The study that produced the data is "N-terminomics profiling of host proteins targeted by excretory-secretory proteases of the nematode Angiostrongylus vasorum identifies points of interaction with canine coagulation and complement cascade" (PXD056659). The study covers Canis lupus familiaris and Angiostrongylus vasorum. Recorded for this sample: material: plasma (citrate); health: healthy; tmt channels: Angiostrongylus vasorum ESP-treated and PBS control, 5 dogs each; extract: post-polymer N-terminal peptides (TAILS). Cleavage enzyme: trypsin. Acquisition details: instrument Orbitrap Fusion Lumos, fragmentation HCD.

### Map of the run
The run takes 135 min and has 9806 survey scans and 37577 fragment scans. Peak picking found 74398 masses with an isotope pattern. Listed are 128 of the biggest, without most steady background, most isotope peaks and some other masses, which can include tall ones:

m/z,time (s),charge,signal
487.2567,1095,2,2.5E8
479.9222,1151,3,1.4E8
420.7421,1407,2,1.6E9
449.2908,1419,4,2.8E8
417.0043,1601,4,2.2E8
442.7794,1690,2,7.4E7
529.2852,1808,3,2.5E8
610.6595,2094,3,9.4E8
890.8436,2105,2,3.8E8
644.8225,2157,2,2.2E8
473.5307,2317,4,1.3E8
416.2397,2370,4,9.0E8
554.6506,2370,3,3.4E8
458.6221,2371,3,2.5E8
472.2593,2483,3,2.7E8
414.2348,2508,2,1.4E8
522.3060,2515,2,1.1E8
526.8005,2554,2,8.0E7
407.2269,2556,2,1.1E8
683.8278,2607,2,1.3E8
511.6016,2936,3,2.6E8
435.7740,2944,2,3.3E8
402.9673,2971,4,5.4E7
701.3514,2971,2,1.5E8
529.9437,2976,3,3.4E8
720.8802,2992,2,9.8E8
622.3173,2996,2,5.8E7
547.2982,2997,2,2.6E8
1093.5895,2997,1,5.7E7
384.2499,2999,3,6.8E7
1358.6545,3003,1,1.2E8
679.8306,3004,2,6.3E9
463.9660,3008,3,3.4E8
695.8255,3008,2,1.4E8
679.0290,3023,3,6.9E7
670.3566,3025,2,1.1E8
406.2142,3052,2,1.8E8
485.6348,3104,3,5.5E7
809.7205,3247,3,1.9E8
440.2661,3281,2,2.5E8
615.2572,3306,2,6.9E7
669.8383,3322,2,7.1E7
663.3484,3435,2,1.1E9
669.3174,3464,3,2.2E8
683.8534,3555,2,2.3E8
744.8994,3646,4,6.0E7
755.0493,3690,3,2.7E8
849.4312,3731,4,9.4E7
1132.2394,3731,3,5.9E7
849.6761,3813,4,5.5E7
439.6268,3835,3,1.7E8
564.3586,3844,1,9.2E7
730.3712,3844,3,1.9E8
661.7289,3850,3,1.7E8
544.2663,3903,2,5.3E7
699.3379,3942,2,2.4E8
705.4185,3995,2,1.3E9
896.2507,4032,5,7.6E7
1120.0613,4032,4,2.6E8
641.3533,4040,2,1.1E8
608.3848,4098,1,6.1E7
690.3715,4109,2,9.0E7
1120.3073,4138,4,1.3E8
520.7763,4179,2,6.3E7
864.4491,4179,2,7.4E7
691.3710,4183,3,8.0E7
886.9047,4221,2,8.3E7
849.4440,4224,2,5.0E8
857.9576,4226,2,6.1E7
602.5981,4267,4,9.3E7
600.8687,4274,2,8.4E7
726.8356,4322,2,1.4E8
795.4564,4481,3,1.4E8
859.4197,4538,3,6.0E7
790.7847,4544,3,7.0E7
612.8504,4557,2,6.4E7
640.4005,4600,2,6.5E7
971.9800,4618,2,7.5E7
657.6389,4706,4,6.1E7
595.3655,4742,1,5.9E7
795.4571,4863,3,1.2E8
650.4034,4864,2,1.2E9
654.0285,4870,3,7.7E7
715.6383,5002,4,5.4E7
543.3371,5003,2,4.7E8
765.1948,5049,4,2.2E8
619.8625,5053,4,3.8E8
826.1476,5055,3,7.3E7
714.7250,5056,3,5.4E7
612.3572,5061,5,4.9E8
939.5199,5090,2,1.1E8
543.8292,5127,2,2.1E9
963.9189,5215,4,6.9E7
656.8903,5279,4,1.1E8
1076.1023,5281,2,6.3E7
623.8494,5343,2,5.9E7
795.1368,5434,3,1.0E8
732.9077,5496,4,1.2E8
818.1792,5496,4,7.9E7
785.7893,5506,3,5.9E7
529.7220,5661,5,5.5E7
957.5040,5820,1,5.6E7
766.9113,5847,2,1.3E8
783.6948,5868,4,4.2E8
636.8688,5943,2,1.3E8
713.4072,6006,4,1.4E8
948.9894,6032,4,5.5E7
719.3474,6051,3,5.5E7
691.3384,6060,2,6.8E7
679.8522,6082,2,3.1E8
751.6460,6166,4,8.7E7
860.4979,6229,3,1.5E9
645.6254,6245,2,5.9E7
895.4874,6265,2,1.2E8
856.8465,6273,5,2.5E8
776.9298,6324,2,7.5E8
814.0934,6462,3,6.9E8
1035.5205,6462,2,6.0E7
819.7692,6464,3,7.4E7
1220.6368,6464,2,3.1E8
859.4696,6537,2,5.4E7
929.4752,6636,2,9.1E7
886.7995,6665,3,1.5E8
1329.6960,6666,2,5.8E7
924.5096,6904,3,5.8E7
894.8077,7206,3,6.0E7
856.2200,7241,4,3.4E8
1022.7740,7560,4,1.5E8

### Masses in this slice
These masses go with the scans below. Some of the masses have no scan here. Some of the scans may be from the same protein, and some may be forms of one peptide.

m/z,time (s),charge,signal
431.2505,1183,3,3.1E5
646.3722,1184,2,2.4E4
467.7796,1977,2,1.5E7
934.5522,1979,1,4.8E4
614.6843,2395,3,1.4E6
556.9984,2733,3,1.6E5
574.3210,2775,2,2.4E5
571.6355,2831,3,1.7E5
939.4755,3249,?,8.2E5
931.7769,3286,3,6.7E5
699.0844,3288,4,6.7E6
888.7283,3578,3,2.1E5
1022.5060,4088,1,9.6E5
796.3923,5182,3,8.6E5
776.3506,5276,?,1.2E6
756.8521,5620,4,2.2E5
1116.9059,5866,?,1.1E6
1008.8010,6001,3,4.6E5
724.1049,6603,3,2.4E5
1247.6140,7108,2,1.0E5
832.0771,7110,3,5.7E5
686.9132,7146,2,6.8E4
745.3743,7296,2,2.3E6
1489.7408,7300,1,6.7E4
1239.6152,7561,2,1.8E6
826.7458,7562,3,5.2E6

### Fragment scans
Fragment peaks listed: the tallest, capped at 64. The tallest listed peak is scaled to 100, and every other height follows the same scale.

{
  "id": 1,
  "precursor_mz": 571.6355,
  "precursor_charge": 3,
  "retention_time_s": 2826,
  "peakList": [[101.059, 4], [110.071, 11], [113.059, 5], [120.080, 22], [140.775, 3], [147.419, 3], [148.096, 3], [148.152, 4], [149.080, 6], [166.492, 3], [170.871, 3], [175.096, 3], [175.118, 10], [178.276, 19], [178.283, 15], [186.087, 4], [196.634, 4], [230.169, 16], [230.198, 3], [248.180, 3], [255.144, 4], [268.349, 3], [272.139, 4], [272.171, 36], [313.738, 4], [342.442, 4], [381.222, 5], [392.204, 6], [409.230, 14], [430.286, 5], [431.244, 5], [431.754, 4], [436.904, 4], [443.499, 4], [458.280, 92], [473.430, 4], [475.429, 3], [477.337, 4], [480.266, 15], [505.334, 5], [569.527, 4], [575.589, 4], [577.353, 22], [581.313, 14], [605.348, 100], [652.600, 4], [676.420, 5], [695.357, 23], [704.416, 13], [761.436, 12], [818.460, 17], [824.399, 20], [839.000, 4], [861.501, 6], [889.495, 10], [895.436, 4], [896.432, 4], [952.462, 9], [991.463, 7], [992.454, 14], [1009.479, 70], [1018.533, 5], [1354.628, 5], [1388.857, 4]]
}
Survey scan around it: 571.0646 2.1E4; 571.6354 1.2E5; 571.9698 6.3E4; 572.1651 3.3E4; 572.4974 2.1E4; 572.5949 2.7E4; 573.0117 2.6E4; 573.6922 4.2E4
Proposed sequence: [+229.1629]-K[+100.0160]FVGGAENTAHPR
Assignment confidence: 90%
Other candidates: none found
Identified fragments: 175.118: y(1); 272.171: y(2); 409.230: y(3); 480.266: y(4); 581.313: y(5); 695.357: y(6); 824.399: y(7); 895.436: y(8); 952.462: y(9); 1009.479: y(10); 458.280: b(1); 605.348: b(2); 704.416: b(3); 761.436: b(4); 381.222: b(4)^2+; 818.460: b(5); 889.495: b(6); 1018.533: b(7); 255.144: y(2)-17; 392.204: y(3)-17; 991.463: y(10)-18; 992.454: y(10)-17; 430.286: a(1); 577.353: a(2); 676.420: a(3); 861.501: a(6); 186.087: int(GGA); 110.071: immonium H; 120.080: immonium F; 230.169: intact tag; 896.432: y(8) iso1

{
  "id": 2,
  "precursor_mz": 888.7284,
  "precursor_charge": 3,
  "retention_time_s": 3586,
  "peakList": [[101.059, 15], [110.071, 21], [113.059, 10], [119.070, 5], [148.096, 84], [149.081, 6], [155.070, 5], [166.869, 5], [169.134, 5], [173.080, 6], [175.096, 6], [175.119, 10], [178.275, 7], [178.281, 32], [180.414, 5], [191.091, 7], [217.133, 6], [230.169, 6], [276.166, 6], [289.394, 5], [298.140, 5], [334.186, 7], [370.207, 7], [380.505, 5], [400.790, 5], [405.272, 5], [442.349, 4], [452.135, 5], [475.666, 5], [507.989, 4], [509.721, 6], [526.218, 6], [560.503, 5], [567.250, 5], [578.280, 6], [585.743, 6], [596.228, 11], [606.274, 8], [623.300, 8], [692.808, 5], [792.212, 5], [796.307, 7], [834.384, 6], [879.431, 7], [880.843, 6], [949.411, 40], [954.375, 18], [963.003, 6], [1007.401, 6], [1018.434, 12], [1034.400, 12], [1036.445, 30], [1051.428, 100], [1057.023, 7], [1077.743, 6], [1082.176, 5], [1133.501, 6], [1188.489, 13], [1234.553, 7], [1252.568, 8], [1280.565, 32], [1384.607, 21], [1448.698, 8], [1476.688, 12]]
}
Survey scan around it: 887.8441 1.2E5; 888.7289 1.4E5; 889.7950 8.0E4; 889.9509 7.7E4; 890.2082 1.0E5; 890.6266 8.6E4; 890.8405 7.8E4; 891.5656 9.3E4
Proposed sequence: [+229.1629]-SC[+57.0215]EK[+100.0160]DSPFPVHPGTAEC[+57.0215]C[+57.0215]TR
Assignment confidence: 90%
Other candidates: none found
Identified fragments: 175.119: y(1); 276.166: y(2); 596.228: y(4); 796.307: y(6); 954.375: y(8); 1051.428: y(9); 526.218: y(9)^2+; 1188.489: y(10); 1384.607: y(12); 692.808: y(12)^2+; 606.274: b(3); 834.384: b(4); 949.411: b(5); 1036.445: b(6); 1133.501: b(7); 567.250: b(7)^2+; 1280.565: b(8); 1476.688: b(10); 1034.400: y(9)-17; 585.743: y(10)-18^2+; 1018.434: b(6)-18; 509.721: b(6)-18^2+; 578.280: a(3); 1252.568: a(8); 1448.698: a(10); 334.186: int(PVH); 110.071: immonium H; 230.169: intact tag

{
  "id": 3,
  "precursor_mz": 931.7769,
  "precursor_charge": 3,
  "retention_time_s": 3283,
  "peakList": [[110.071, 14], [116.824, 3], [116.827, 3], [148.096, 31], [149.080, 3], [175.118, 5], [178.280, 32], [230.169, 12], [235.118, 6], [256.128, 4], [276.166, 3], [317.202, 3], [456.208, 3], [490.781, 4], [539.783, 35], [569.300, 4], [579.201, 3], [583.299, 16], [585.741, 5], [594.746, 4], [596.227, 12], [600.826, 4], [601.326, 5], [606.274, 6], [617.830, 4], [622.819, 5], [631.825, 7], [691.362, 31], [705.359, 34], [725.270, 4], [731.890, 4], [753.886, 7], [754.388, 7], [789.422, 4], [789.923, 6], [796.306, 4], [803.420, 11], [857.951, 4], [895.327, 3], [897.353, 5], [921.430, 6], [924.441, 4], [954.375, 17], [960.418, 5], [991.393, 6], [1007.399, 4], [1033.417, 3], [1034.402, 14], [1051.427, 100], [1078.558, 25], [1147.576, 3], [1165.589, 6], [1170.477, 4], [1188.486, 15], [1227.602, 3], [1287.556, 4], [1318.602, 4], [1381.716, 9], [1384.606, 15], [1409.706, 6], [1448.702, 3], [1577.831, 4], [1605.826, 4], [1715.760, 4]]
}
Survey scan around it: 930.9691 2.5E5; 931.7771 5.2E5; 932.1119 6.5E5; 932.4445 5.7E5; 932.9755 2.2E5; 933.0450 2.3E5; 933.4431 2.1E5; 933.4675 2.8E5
Against scan 2, this peptide measures about 129.15 Da heavier. Recurring here: scan 2's y(1), y(2), y(4), y(6), y(8), y(9), y(10) and y(12). Moved by the same mass, divided by the ion's charge: that scan's b(5) to 1078.558, b(6) to 1165.589, b(7)^2+ to 631.825, b(8) to 1409.706, b(10) to 1605.826.
Proposed sequence: [+229.1629]-SC[+57.0215]EK[+229.1629]DSPFPVHPGTAEC[+57.0215]C[+57.0215]TR
Assignment confidence: 99%
Other candidates: none found
Identified fragments: 175.118: y(1); 276.166: y(2); 596.227: y(4); 725.270: y(5); 796.306: y(6); 897.353: y(7); 954.375: y(8); 1051.427: y(9); 1188.486: y(10); 594.746: y(10)^2+; 1287.556: y(11); 1384.606: y(12); 1715.760: y(15); 317.202: b(1); 606.274: b(3); 1078.558: b(5); 539.783: b(5)^2+; 1165.589: b(6); 583.299: b(6)^2+; 631.825: b(7)^2+; 1409.706: b(8); 705.359: b(8)^2+; 753.886: b(9)^2+; 1605.826: b(10); 803.420: b(10)^2+; 579.201: y(4)-17; 1033.417: y(9)-18; 1034.402: y(9)-17; 1170.477: y(10)-18; 585.741: y(10)-18^2+; 1147.576: b(6)-18; 622.819: b(7)-18^2+; 1381.716: a(8); 1577.831: a(10); 235.118: int(HP); 256.128: int(PGT); 456.208: int(PGTAE); 110.071: immonium H; 230.169: intact tag; 754.388: b(9)^2+ iso1

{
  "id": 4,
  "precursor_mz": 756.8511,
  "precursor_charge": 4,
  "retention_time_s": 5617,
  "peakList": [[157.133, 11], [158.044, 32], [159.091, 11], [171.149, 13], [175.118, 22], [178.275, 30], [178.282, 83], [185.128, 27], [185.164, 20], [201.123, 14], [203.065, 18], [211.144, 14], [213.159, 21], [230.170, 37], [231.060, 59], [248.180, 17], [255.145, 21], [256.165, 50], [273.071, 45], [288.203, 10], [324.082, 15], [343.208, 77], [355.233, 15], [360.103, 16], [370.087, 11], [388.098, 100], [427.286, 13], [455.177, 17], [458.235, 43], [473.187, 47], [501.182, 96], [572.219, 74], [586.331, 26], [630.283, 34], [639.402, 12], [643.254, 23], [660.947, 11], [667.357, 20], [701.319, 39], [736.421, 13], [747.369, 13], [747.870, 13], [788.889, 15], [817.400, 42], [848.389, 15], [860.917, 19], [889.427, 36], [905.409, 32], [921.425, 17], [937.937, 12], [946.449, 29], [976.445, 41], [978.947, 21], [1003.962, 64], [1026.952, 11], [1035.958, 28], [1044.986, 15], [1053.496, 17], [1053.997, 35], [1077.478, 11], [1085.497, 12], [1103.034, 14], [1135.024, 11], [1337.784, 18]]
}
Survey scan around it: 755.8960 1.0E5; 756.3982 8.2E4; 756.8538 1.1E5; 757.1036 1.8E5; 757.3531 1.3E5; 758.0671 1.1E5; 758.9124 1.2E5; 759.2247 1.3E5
Proposed sequence: [+42.0106]-DDDIAALVVDNGSGM[+15.9949]C[+57.0215]K[+229.1629]AGFAGDDAPR
Assignment confidence: 99%
Other candidates: none found
Identified fragments: 175.118: y(1); 343.208: y(3); 458.235: y(4); 630.283: y(6); 701.319: y(7); 848.389: y(8); 905.409: y(9); 976.445: y(10); 667.357: y(11)^2+; 747.369: y(12)^2+; 921.425: y(16)^2+; 1035.958: y(18)^2+; 1085.497: y(19)^2+; 1135.024: y(20)^2+; 158.044: b(1); 273.071: b(2); 388.098: b(3); 501.182: b(4); 572.219: b(5); 643.254: b(6); 255.145: y(2)-17; 889.427: y(16)-64^2+; 1003.962: y(18)-64^2+; 1026.952: y(18)-18^2+; 1053.496: y(19)-64^2+; 1103.034: y(20)-64^2+; 370.087: b(3)-18; 360.103: a(3); 473.187: a(4); 157.133: int(IA-28); 185.128: int(IA); 185.164: int(LV-28); 203.065: int(DD-28); 213.159: int(LV); 231.060: int(DD); 256.165: int(IAA); 355.233: int(AALV); 230.170: intact tag; 747.870: y(12)^2+ iso1; 1053.997: y(19)-64^2+ iso1

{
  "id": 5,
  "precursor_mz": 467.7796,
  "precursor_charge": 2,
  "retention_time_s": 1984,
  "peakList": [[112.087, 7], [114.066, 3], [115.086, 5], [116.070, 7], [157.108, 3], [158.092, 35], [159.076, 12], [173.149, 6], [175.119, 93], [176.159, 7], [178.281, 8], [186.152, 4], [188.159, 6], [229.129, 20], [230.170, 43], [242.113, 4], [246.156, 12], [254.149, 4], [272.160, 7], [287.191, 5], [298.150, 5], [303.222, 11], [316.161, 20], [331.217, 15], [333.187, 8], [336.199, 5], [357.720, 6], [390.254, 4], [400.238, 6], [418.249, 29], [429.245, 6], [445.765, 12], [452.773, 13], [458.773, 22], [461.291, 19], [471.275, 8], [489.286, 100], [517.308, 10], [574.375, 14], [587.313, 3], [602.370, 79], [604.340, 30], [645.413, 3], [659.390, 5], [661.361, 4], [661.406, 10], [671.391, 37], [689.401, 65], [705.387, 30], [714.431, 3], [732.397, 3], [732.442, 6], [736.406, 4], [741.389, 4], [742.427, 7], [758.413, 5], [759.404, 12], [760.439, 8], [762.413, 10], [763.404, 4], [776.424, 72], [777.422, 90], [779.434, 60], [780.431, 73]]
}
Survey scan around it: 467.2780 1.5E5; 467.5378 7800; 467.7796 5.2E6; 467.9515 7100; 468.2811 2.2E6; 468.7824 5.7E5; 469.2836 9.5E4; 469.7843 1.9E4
Proposed sequence: [+229.1629]-TSALSAR
Assignment confidence: 99%
Other candidates: none found
Identified fragments: 175.119: y(1); 246.156: y(2); 333.187: y(3); 517.308: y(5); 604.340: y(6); 331.217: b(1); 418.249: b(2); 489.286: b(3); 602.370: b(4); 689.401: b(5); 760.439: b(6); 157.108: y(1)-18; 158.092: y(1)-17; 229.129: y(2)-17; 316.161: y(3)-17; 429.245: y(4)-17; 587.313: y(6)-17; 400.238: b(2)-18; 471.275: b(3)-18; 671.391: b(5)-18; 742.427: b(6)-18; 303.222: a(1); 390.254: a(2); 461.291: a(3); 574.375: a(4); 661.406: a(5); 732.442: a(6); 458.773: parent-18^2+; 159.076: int(SA); 254.149: int(SAL-18); 272.160: int(SAL); 112.087: immonium R-17; 230.170: intact tag

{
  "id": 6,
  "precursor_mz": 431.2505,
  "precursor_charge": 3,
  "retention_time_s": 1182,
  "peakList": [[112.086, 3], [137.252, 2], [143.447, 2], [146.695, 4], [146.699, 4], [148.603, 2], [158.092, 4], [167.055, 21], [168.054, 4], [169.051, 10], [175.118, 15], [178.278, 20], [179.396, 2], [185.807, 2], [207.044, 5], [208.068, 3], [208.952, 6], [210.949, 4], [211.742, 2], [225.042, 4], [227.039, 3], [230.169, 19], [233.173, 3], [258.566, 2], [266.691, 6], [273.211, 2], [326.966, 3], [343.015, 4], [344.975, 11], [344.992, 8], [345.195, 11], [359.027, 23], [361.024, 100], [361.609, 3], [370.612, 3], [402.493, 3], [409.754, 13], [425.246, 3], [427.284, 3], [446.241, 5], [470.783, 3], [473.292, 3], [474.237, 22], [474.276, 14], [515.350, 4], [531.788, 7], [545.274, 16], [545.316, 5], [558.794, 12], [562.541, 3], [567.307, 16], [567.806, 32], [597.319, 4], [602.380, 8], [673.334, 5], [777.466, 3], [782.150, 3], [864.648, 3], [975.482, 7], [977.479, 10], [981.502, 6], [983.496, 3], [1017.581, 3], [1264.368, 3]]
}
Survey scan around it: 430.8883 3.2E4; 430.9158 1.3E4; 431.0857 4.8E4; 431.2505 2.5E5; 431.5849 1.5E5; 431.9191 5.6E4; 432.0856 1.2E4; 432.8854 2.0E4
Proposed sequence: [+229.1629]-DEAQSK[+229.1629]R
Assignment confidence: 99%
Other candidates: none found
Identified fragments: 175.118: y(1); 266.691: y(2)^2+; 409.754: y(5)^2+; 474.276: y(6)^2+; 345.195: b(1); 474.237: b(2); 545.274: b(3); 673.334: b(4); 158.092: y(1)-17; 515.350: y(2)-17; 602.380: y(3)-17; 446.241: a(2); 425.246: parent-18^3+; 112.086: immonium R-17; 230.169: intact tag

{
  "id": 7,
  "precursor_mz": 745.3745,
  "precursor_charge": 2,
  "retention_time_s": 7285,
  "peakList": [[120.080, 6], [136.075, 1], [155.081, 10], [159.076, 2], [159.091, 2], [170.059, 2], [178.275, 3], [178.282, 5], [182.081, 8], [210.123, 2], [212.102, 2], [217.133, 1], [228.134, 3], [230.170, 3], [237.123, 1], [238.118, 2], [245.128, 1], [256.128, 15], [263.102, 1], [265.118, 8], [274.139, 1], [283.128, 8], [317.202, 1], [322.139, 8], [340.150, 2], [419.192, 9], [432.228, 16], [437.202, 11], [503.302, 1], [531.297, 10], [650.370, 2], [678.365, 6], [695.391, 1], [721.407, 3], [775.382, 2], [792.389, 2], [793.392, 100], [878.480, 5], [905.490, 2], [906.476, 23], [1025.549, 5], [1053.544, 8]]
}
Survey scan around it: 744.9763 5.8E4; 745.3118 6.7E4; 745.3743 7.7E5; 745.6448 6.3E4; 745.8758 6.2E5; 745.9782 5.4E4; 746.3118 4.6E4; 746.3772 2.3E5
Proposed sequence: [+229.1629]-SDVFDIFPGTY
Assignment confidence: 99%
Other candidates: none found
Identified fragments: 182.081: y(1); 283.128: y(2); 340.150: y(3); 437.202: y(4); 317.202: b(1); 432.228: b(2); 531.297: b(3); 678.365: b(4); 793.392: b(5); 906.476: b(6); 1053.544: b(7); 265.118: y(2)-18; 322.139: y(3)-18; 419.192: y(4)-18; 775.382: b(5)-18; 503.302: a(3); 650.370: a(4); 878.480: a(6); 1025.549: a(7); 155.081: int(PG); 159.076: int(GT); 217.133: int(FP-28); 238.118: int(PGT-18); 245.128: int(FP); 256.128: int(PGT); 263.102: int(FD); 120.080: immonium F; 136.075: immonium Y; 230.170: intact tag

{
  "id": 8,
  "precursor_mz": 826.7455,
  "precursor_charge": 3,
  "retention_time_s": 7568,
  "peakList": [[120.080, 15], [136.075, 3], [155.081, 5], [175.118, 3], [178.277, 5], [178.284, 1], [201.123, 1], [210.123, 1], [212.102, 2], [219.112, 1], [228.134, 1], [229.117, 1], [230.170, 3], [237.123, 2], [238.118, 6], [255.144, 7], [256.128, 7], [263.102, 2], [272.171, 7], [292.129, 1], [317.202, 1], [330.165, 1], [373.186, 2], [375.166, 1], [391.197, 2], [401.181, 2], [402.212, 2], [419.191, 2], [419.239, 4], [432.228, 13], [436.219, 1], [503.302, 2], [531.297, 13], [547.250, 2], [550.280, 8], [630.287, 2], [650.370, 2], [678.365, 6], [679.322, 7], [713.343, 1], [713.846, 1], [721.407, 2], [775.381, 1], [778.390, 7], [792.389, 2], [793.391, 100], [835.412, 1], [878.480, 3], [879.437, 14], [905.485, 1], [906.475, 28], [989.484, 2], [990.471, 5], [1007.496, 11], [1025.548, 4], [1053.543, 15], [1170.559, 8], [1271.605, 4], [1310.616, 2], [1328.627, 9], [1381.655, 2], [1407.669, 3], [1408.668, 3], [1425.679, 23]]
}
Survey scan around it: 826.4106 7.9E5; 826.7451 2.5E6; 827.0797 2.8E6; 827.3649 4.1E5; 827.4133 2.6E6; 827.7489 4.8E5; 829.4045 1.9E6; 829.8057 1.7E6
Relative to scan 7, the neutral mass is about 988.48 Da heavier. The peaks in common include that scan's b(1), b(2), b(3), b(4), b(5), b(6) and b(7). Shifted by that mass: scan 7's y(1) to 1170.559 (y(9) here), y(2) to 1271.605 (y(10) here), y(3) to 1328.627 (y(11) here), y(4) to 1425.679 (y(12) here).
Proposed sequence: [+229.1629]-SDVFDIFPGTYQTVEMFPR
Assignment confidence: 99%
Other candidates: none found
Identified fragments: 175.118: y(1); 272.171: y(2); 419.239: y(3); 210.123: y(3)^2+; 550.280: y(4); 679.322: y(5); 778.390: y(6); 879.437: y(7); 1007.496: y(8); 1170.559: y(9); 1271.605: y(10); 1328.627: y(11); 1425.679: y(12); 713.343: y(12)^2+; 317.202: b(1); 432.228: b(2); 531.297: b(3); 678.365: b(4); 793.391: b(5); 906.475: b(6); 1053.543: b(7); 255.144: y(2)-17; 402.212: y(3)-17; 989.484: y(8)-18; 990.471: y(8)-17; 1310.616: y(11)-18; 1407.669: y(12)-18; 775.381: b(5)-18; 503.302: a(3); 650.370: a(4); 878.480: a(6); 1025.548: a(7); 155.081: int(PG); 201.123: int(TV); 229.117: int(DI); 238.118: int(PGT-18); 256.128: int(PGT); 263.102: int(FD); 292.129: int(YQ); 330.165: int(TVE); 419.191: int(PGTY); 547.250: int(PGTYQ); 120.080: immonium F; 136.075: immonium Y; 230.170: intact tag; 713.846: y(12)^2+ iso1; 1408.668: y(12)-18 iso1

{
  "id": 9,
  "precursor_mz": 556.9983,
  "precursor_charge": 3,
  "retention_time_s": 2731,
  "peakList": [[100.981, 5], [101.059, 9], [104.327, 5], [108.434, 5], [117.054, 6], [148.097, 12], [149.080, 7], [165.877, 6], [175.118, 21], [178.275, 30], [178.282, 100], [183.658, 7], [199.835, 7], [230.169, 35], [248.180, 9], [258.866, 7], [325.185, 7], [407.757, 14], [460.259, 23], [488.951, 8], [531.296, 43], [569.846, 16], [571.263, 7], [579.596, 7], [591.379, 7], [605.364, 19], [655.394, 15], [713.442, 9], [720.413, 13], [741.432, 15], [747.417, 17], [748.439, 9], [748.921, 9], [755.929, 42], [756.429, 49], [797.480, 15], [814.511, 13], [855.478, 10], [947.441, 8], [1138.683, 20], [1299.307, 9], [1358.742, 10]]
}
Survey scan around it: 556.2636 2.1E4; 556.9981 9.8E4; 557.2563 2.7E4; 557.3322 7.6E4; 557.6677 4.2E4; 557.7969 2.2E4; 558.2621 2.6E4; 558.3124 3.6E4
Proposed sequence: [+229.1629]-TEAPLNPK[+229.1629]ANR
Assignment confidence: 99%
Other candidates: none found
Identified fragments: 175.118: y(1); 814.511: y(5); 407.757: y(5)^2+; 1138.683: y(8); 569.846: y(8)^2+; 605.364: y(9)^2+; 460.259: b(2); 531.296: b(3); 741.432: b(5); 855.478: b(6); 655.394: b(8)^2+; 797.480: y(5)-17; 713.442: a(5); 325.185: int(PLN); 230.169: intact tag

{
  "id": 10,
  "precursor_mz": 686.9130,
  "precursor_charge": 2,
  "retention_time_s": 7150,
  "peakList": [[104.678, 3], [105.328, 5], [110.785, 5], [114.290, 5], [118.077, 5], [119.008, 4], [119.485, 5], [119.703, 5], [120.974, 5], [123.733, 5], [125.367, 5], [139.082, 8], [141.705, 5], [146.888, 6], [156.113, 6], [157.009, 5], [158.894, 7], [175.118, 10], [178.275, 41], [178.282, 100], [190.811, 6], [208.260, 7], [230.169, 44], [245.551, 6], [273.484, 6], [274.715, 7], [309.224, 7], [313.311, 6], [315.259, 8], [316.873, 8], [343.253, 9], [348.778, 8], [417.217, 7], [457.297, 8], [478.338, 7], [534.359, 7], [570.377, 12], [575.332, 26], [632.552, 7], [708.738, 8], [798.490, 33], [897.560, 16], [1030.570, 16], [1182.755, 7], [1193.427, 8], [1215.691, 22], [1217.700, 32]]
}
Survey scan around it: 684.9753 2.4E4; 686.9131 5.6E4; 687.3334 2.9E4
Proposed sequence: [+229.1629]-INIIDVLGMR
Assignment confidence: 99%
Other candidates: none found
Identified fragments: 175.118: y(1); 575.332: y(5); 1030.570: y(9); 343.253: b(1); 457.297: b(2); 570.377: b(3); 798.490: b(5); 897.560: b(6); 315.259: a(1); 230.169: intact tag

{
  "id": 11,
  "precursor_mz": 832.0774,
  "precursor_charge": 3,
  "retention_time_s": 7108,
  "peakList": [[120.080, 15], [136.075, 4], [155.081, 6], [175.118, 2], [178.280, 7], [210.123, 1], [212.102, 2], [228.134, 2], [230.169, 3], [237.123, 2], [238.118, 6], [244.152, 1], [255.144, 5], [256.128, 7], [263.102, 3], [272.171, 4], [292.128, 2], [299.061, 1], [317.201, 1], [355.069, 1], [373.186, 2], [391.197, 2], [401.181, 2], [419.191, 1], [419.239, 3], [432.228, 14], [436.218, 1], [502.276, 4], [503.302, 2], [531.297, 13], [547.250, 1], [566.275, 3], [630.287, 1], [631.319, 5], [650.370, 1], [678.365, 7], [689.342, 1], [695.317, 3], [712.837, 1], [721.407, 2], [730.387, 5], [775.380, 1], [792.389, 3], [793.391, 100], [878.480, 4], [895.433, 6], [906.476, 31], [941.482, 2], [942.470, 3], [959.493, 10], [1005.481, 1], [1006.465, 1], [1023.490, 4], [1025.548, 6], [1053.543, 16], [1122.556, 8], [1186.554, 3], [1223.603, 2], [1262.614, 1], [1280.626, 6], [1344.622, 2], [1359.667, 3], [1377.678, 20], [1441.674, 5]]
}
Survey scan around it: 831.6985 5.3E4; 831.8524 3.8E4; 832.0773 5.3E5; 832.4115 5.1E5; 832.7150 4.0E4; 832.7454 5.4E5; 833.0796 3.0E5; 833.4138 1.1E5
Compared with scan 8, this peptide measures about 16.00 Da heavier. The peaks in common include that scan's b(4), b(5), b(6), b(7), y(1), y(2), y(3) and y(3)^2+. Moved by the same mass: that scan's y(4) to 566.275, y(5) to 695.317, y(7) to 895.433, y(8) to 1023.490, y(9) to 1186.554.
Proposed sequence: [+229.1629]-SDVFDIFPGTYQTVEM[+15.9949]FPR
Assignment confidence: 99%
Other candidates: none found
Identified fragments: 175.118: y(1); 272.171: y(2); 419.239: y(3); 210.123: y(3)^2+; 566.275: y(4); 695.317: y(5); 895.433: y(7); 1023.490: y(8); 1186.554: y(9); 1344.622: y(11); 1441.674: y(12); 317.201: b(1); 432.228: b(2); 531.297: b(3); 678.365: b(4); 793.391: b(5); 906.476: b(6); 1053.543: b(7); 255.144: y(2)-17; 502.276: y(4)-64; 631.319: y(5)-64; 730.387: y(6)-64; 959.493: y(8)-64; 1005.481: y(8)-18; 1006.465: y(8)-17; 1122.556: y(9)-64; 1223.603: y(10)-64; 1280.626: y(11)-64; 1377.678: y(12)-64; 775.380: b(5)-18; 503.302: a(3); 650.370: a(4); 878.480: a(6); 1025.548: a(7); 155.081: int(PG); 238.118: int(PGT-18); 256.128: int(PGT); 263.102: int(FD); 292.128: int(YQ); 419.191: int(PGTY); 547.250: int(PGTYQ); 120.080: immonium F; 136.075: immonium Y; 230.169: intact tag

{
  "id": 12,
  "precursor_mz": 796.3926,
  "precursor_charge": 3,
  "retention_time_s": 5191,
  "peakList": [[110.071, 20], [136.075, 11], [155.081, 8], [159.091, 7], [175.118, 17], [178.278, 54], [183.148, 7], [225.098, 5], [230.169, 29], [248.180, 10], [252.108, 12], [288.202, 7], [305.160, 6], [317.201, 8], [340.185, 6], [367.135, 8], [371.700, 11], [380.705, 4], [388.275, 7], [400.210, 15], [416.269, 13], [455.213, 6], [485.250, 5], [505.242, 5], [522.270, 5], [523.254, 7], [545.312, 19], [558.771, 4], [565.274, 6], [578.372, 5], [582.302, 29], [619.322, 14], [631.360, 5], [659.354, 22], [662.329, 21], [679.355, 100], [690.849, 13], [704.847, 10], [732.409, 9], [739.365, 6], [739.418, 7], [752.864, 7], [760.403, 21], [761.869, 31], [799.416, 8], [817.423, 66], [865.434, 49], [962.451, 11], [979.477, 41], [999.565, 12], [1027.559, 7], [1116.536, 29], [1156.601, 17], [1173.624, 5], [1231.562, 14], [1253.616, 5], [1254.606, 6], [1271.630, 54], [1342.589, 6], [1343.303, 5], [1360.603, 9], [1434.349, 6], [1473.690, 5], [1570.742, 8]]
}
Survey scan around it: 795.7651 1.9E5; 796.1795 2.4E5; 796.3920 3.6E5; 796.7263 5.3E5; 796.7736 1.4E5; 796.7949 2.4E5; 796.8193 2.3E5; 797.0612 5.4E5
Proposed sequence: [+229.1629]-SVENTGPLEDHNWPPYFR
Assignment confidence: 99%
Other candidates: none found
Identified fragments: 175.118: y(1); 485.250: y(3); 582.302: y(4); 679.355: y(5); 340.185: y(5)^2+; 865.434: y(6); 979.477: y(7); 1116.536: y(8); 558.771: y(8)^2+; 1231.562: y(9); 1360.603: y(10); 1473.690: y(11); 1570.742: y(12); 317.201: b(1); 416.269: b(2); 545.312: b(3); 659.354: b(4); 760.403: b(5); 817.423: b(6); 1027.559: b(8); 1156.601: b(9); 1271.630: b(10); 704.847: b(11)^2+; 761.869: b(12)^2+; 305.160: y(2)-17; 565.274: y(4)-17; 662.329: y(5)-17; 962.451: y(7)-17; 1342.589: y(10)-18; 799.416: b(6)-18; 1253.616: b(10)-18; 1254.606: b(10)-17; 752.864: b(12)-18^2+; 388.275: a(2); 631.360: a(4); 732.409: a(5); 999.565: a(8); 155.081: int(GP); 252.108: int(HN); 367.135: int(DHN); 455.213: int(PLED); 505.242: int(PPYF); 110.071: immonium H; 136.075: immonium Y; 159.091: immonium W; 230.169: intact tag

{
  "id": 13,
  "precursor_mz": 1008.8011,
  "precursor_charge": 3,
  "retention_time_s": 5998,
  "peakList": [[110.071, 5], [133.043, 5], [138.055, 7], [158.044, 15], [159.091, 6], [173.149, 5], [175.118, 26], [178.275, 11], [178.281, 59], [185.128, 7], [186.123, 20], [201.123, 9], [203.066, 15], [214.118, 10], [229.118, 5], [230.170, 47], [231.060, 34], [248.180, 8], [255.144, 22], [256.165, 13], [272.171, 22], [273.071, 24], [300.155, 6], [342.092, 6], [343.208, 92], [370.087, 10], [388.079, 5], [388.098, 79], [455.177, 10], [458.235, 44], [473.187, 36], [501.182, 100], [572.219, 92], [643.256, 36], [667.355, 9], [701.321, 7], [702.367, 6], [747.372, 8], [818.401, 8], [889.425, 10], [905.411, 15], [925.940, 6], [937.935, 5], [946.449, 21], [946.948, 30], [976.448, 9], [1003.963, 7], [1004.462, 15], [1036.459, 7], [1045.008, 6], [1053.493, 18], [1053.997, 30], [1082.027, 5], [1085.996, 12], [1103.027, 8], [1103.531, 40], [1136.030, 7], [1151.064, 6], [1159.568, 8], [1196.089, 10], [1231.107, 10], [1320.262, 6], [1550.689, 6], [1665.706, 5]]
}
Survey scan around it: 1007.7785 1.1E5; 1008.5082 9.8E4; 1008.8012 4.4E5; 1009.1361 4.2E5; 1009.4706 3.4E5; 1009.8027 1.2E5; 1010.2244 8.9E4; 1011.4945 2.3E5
Same neutral mass as scan 4, in a different charge state, but 6 min later. Shared peaks include scan 4's y(1), y(3), y(4), y(7), y(9), y(10), y(11)^2+ and y(12)^2+.
Proposed sequence: [+42.0106]-DDDIAALVVDNGSGM[+15.9949]C[+57.0215]K[+229.1629]AGFAGDDAPR
Assignment confidence: 99%
Other candidates: none found
Identified fragments: 175.118: y(1); 272.171: y(2); 343.208: y(3); 458.235: y(4); 701.321: y(7); 905.411: y(9); 976.448: y(10); 667.355: y(11)^2+; 747.372: y(12)^2+; 158.044: b(1); 273.071: b(2); 388.098: b(3); 501.182: b(4); 572.219: b(5); 643.256: b(6); 255.144: y(2)-17; 370.087: b(3)-18; 473.187: a(4); 185.128: int(IA); 201.123: int(DI-28); 203.066: int(DD-28); 229.118: int(DI); 231.060: int(DD); 256.165: int(IAA); 300.155: int(DIA); 133.043: immonium C(cam); 230.170: intact tag

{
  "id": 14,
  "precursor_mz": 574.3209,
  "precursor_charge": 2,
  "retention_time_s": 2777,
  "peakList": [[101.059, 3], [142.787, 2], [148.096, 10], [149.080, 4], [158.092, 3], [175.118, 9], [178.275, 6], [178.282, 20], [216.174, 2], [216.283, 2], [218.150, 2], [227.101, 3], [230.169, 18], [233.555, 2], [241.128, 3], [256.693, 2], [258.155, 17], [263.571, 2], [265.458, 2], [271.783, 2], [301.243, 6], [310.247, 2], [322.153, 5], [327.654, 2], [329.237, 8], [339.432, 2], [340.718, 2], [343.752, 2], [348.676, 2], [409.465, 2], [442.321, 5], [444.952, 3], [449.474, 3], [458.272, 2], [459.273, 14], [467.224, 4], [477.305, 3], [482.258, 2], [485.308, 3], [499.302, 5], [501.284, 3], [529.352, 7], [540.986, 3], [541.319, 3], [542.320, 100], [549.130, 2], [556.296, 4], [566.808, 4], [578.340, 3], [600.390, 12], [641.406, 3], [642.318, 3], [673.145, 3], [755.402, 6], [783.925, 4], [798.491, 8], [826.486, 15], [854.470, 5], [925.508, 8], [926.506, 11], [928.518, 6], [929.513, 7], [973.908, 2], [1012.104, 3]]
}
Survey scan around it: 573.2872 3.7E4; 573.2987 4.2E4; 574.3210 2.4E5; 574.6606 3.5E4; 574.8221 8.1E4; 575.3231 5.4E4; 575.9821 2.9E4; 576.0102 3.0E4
Proposed sequence: [+229.1629]-VISAPEM[+15.9949]R
Assignment confidence: 99%
Other candidates: none found
Identified fragments: 175.118: y(1); 322.153: y(2); 329.237: b(1); 442.321: b(2); 529.352: b(3); 600.390: b(4); 826.486: b(6); 158.092: y(1)-17; 258.155: y(2)-64; 642.318: y(6)-64; 755.402: y(7)-64; 301.243: a(1); 798.491: a(6); 542.320: parent-64^2+; 230.169: intact tag

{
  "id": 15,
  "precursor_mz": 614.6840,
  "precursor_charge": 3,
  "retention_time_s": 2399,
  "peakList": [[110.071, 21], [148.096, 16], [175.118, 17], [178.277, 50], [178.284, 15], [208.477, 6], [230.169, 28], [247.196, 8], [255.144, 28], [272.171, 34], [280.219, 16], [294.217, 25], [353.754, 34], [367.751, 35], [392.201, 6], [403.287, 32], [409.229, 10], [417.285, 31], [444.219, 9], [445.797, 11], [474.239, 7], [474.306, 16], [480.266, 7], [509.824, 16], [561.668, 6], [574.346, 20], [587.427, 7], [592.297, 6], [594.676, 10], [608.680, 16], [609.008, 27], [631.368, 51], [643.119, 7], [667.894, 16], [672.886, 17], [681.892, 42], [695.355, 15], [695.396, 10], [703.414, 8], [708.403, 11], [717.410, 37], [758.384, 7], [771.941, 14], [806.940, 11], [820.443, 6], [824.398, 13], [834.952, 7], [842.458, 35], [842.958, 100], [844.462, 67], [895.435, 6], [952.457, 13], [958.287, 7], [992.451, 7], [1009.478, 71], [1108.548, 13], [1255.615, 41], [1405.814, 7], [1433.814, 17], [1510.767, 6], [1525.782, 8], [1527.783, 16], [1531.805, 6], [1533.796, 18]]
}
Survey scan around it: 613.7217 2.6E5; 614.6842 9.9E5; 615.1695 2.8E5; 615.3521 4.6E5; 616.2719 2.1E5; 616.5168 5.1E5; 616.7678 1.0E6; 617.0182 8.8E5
Relative to scan 1, the neutral mass is about 129.15 Da heavier. Shared peaks include that scan's y(2), y(3), y(4), y(6), y(7), y(8), y(9) and y(10). Moved by the same mass, divided by the ion's charge: that scan's b(1) to 587.427, b(4)^2+ to 445.797.
Proposed sequence: [+229.1629]-K[+229.1629]FVGGAENTAHPR
Assignment confidence: 99%
Other candidates: none found
Identified fragments: 175.118: y(1); 272.171: y(2); 409.229: y(3); 480.266: y(4); 695.355: y(6); 824.398: y(7); 895.435: y(8); 952.457: y(9); 1009.478: y(10); 1108.548: y(11); 1255.615: y(12); 587.427: b(1); 294.217: b(1)^2+; 367.751: b(2)^2+; 417.285: b(3)^2+; 445.797: b(4)^2+; 474.306: b(5)^2+; 509.824: b(6)^2+; 574.346: b(7)^2+; 631.368: b(8)^2+; 681.892: b(9)^2+; 1433.814: b(10); 717.410: b(10)^2+; 255.144: y(2)-17; 392.201: y(3)-17; 992.451: y(10)-17; 672.886: b(9)-18^2+; 708.403: b(10)-18^2+; 1405.814: a(10); 608.680: parent-18^3+; 609.008: parent-17^3+; 110.071: immonium H; 230.169: intact tag

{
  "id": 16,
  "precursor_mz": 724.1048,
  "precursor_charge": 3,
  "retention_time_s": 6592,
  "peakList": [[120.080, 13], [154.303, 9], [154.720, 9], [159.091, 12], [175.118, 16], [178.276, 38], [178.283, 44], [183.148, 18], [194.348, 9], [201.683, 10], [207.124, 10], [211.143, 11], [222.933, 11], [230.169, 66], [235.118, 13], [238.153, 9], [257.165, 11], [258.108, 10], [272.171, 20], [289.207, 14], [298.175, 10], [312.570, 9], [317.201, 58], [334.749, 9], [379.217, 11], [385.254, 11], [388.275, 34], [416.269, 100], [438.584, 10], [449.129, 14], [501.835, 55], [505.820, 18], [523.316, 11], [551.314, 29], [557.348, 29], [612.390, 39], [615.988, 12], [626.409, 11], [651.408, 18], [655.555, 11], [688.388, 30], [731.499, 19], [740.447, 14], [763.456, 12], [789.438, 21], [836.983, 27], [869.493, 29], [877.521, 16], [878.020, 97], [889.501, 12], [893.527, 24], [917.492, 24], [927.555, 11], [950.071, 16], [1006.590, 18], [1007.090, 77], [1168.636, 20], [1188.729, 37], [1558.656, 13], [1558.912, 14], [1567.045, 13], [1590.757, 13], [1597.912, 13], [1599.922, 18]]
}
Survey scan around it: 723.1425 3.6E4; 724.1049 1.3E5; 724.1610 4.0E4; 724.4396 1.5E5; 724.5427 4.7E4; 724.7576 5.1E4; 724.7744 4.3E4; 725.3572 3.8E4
Proposed sequence: [+229.1629]-SVPVQELADK[+229.1629]FIIPR
Assignment confidence: 99%
Other candidates: none found
Identified fragments: 175.118: y(1); 272.171: y(2); 385.254: y(3); 501.835: y(6)^2+; 1188.729: y(8); 651.408: y(9)^2+; 1558.912: y(11); 878.020: y(13)^2+; 927.555: y(14)^2+; 317.201: b(1); 416.269: b(2); 612.390: b(4); 740.447: b(5); 869.493: b(6); 1168.636: b(9); 763.456: b(10)^2+; 836.983: b(11)^2+; 893.527: b(12)^2+; 950.071: b(13)^2+; 289.207: a(1); 388.275: a(2); 183.148: int(IP-28); 211.143: int(IP); 258.108: int(QE); 731.499: int(K[+229.1629]FII); 120.080: immonium F; 230.169: intact tag

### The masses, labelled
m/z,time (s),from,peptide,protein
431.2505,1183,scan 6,[+229.1629]-DEAQSK[+229.1629]R,ACTB
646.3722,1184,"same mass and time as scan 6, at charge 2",[+229.1629]-DEAQSK[+229.1629]R,ACTB
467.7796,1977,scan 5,[+229.1629]-TSALSAR,Vitamin D-binding protein (A0A8P0TJY2)
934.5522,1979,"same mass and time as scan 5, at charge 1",[+229.1629]-TSALSAR,Vitamin D-binding protein (A0A8P0TJY2)
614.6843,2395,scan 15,[+229.1629]-K[+229.1629]FVGGAENTAHPR,IGFBP5
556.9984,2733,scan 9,[+229.1629]-TEAPLNPK[+229.1629]ANR,ACTB
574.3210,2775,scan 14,[+229.1629]-VISAPEM[+15.9949]R,IGFBP5
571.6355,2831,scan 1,[+229.1629]-K[+100.0160]FVGGAENTAHPR,IGFBP5
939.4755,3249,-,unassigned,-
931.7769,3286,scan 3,[+229.1629]-SC[+57.0215]EK[+229.1629]DSPFPVHPGTAEC[+57.0215]C[+57.0215]TR,Vitamin D-binding protein (A0A8P0TJY2)
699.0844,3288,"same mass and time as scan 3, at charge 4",[+229.1629]-SC[+57.0215]EK[+229.1629]DSPFPVHPGTAEC[+57.0215]C[+57.0215]TR,Vitamin D-binding protein (A0A8P0TJY2)
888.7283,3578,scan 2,[+229.1629]-SC[+57.0215]EK[+100.0160]DSPFPVHPGTAEC[+57.0215]C[+57.0215]TR,Vitamin D-binding protein (A0A8P0TJY2)
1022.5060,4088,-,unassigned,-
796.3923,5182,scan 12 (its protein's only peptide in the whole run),[+229.1629]-SVENTGPLEDHNWPPYFR,MEP1A (rests on one peptide)
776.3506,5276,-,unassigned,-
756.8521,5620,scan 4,[+42.0106]-DDDIAALVVDNGSGM[+15.9949]C[+57.0215]K[+229.1629]AGFAGDDAPR,ACTB
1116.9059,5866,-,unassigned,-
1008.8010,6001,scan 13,[+42.0106]-DDDIAALVVDNGSGM[+15.9949]C[+57.0215]K[+229.1629]AGFAGDDAPR,ACTB
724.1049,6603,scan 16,[+229.1629]-SVPVQELADK[+229.1629]FIIPR,APOB
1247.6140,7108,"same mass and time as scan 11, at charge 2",[+229.1629]-SDVFDIFPGTYQTVEM[+15.9949]FPR,Ceruloplasmin (A0A8C0S5L9)
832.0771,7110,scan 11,[+229.1629]-SDVFDIFPGTYQTVEM[+15.9949]FPR,Ceruloplasmin (A0A8C0S5L9)
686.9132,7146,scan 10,[+229.1629]-INIIDVLGMR,APOB
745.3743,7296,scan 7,[+229.1629]-SDVFDIFPGTY,Ceruloplasmin (A0A8C0S5L9)
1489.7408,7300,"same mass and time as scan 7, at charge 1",[+229.1629]-SDVFDIFPGTY,Ceruloplasmin (A0A8C0S5L9)
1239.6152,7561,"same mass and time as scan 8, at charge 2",[+229.1629]-SDVFDIFPGTYQTVEMFPR,Ceruloplasmin (A0A8C0S5L9)
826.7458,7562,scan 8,[+229.1629]-SDVFDIFPGTYQTVEMFPR,Ceruloplasmin (A0A8C0S5L9)

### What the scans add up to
- Scans 1, 14 and 15: 2 peptides of Insulin like growth factor binding protein 5 (IGFBP5, A0A8C0P225, Canis lupus). These scans cover residues 179-199 of its 287 residues.
- Scans 2, 3 and 5: 2 peptides of Vitamin D-binding protein (GC, A0A8P0TJY2, Canis lupus). These scans cover residues 105-131 of its 491 residues.
- Scans 4, 6, 9 and 13: 3 peptides of Actin, cytoplasmic 1 (ACTB, O18840, Canis lupus). These scans cover residues 2-28, 56-62 and 106-116 of its 375 residues.
- Scans 7, 8 and 11: 2 peptides of Ceruloplasmin (CP, A0A8C0S5L9, Canis lupus). These scans cover residues 1013-1031 of its 1094 residues.
- Scans 10 and 16: 2 peptides of Apolipoprotein B (APOB, A0A8I3S4D1, Canis lupus). These scans cover residues 2029-2038 and 3590-3604 of its 4446 residues.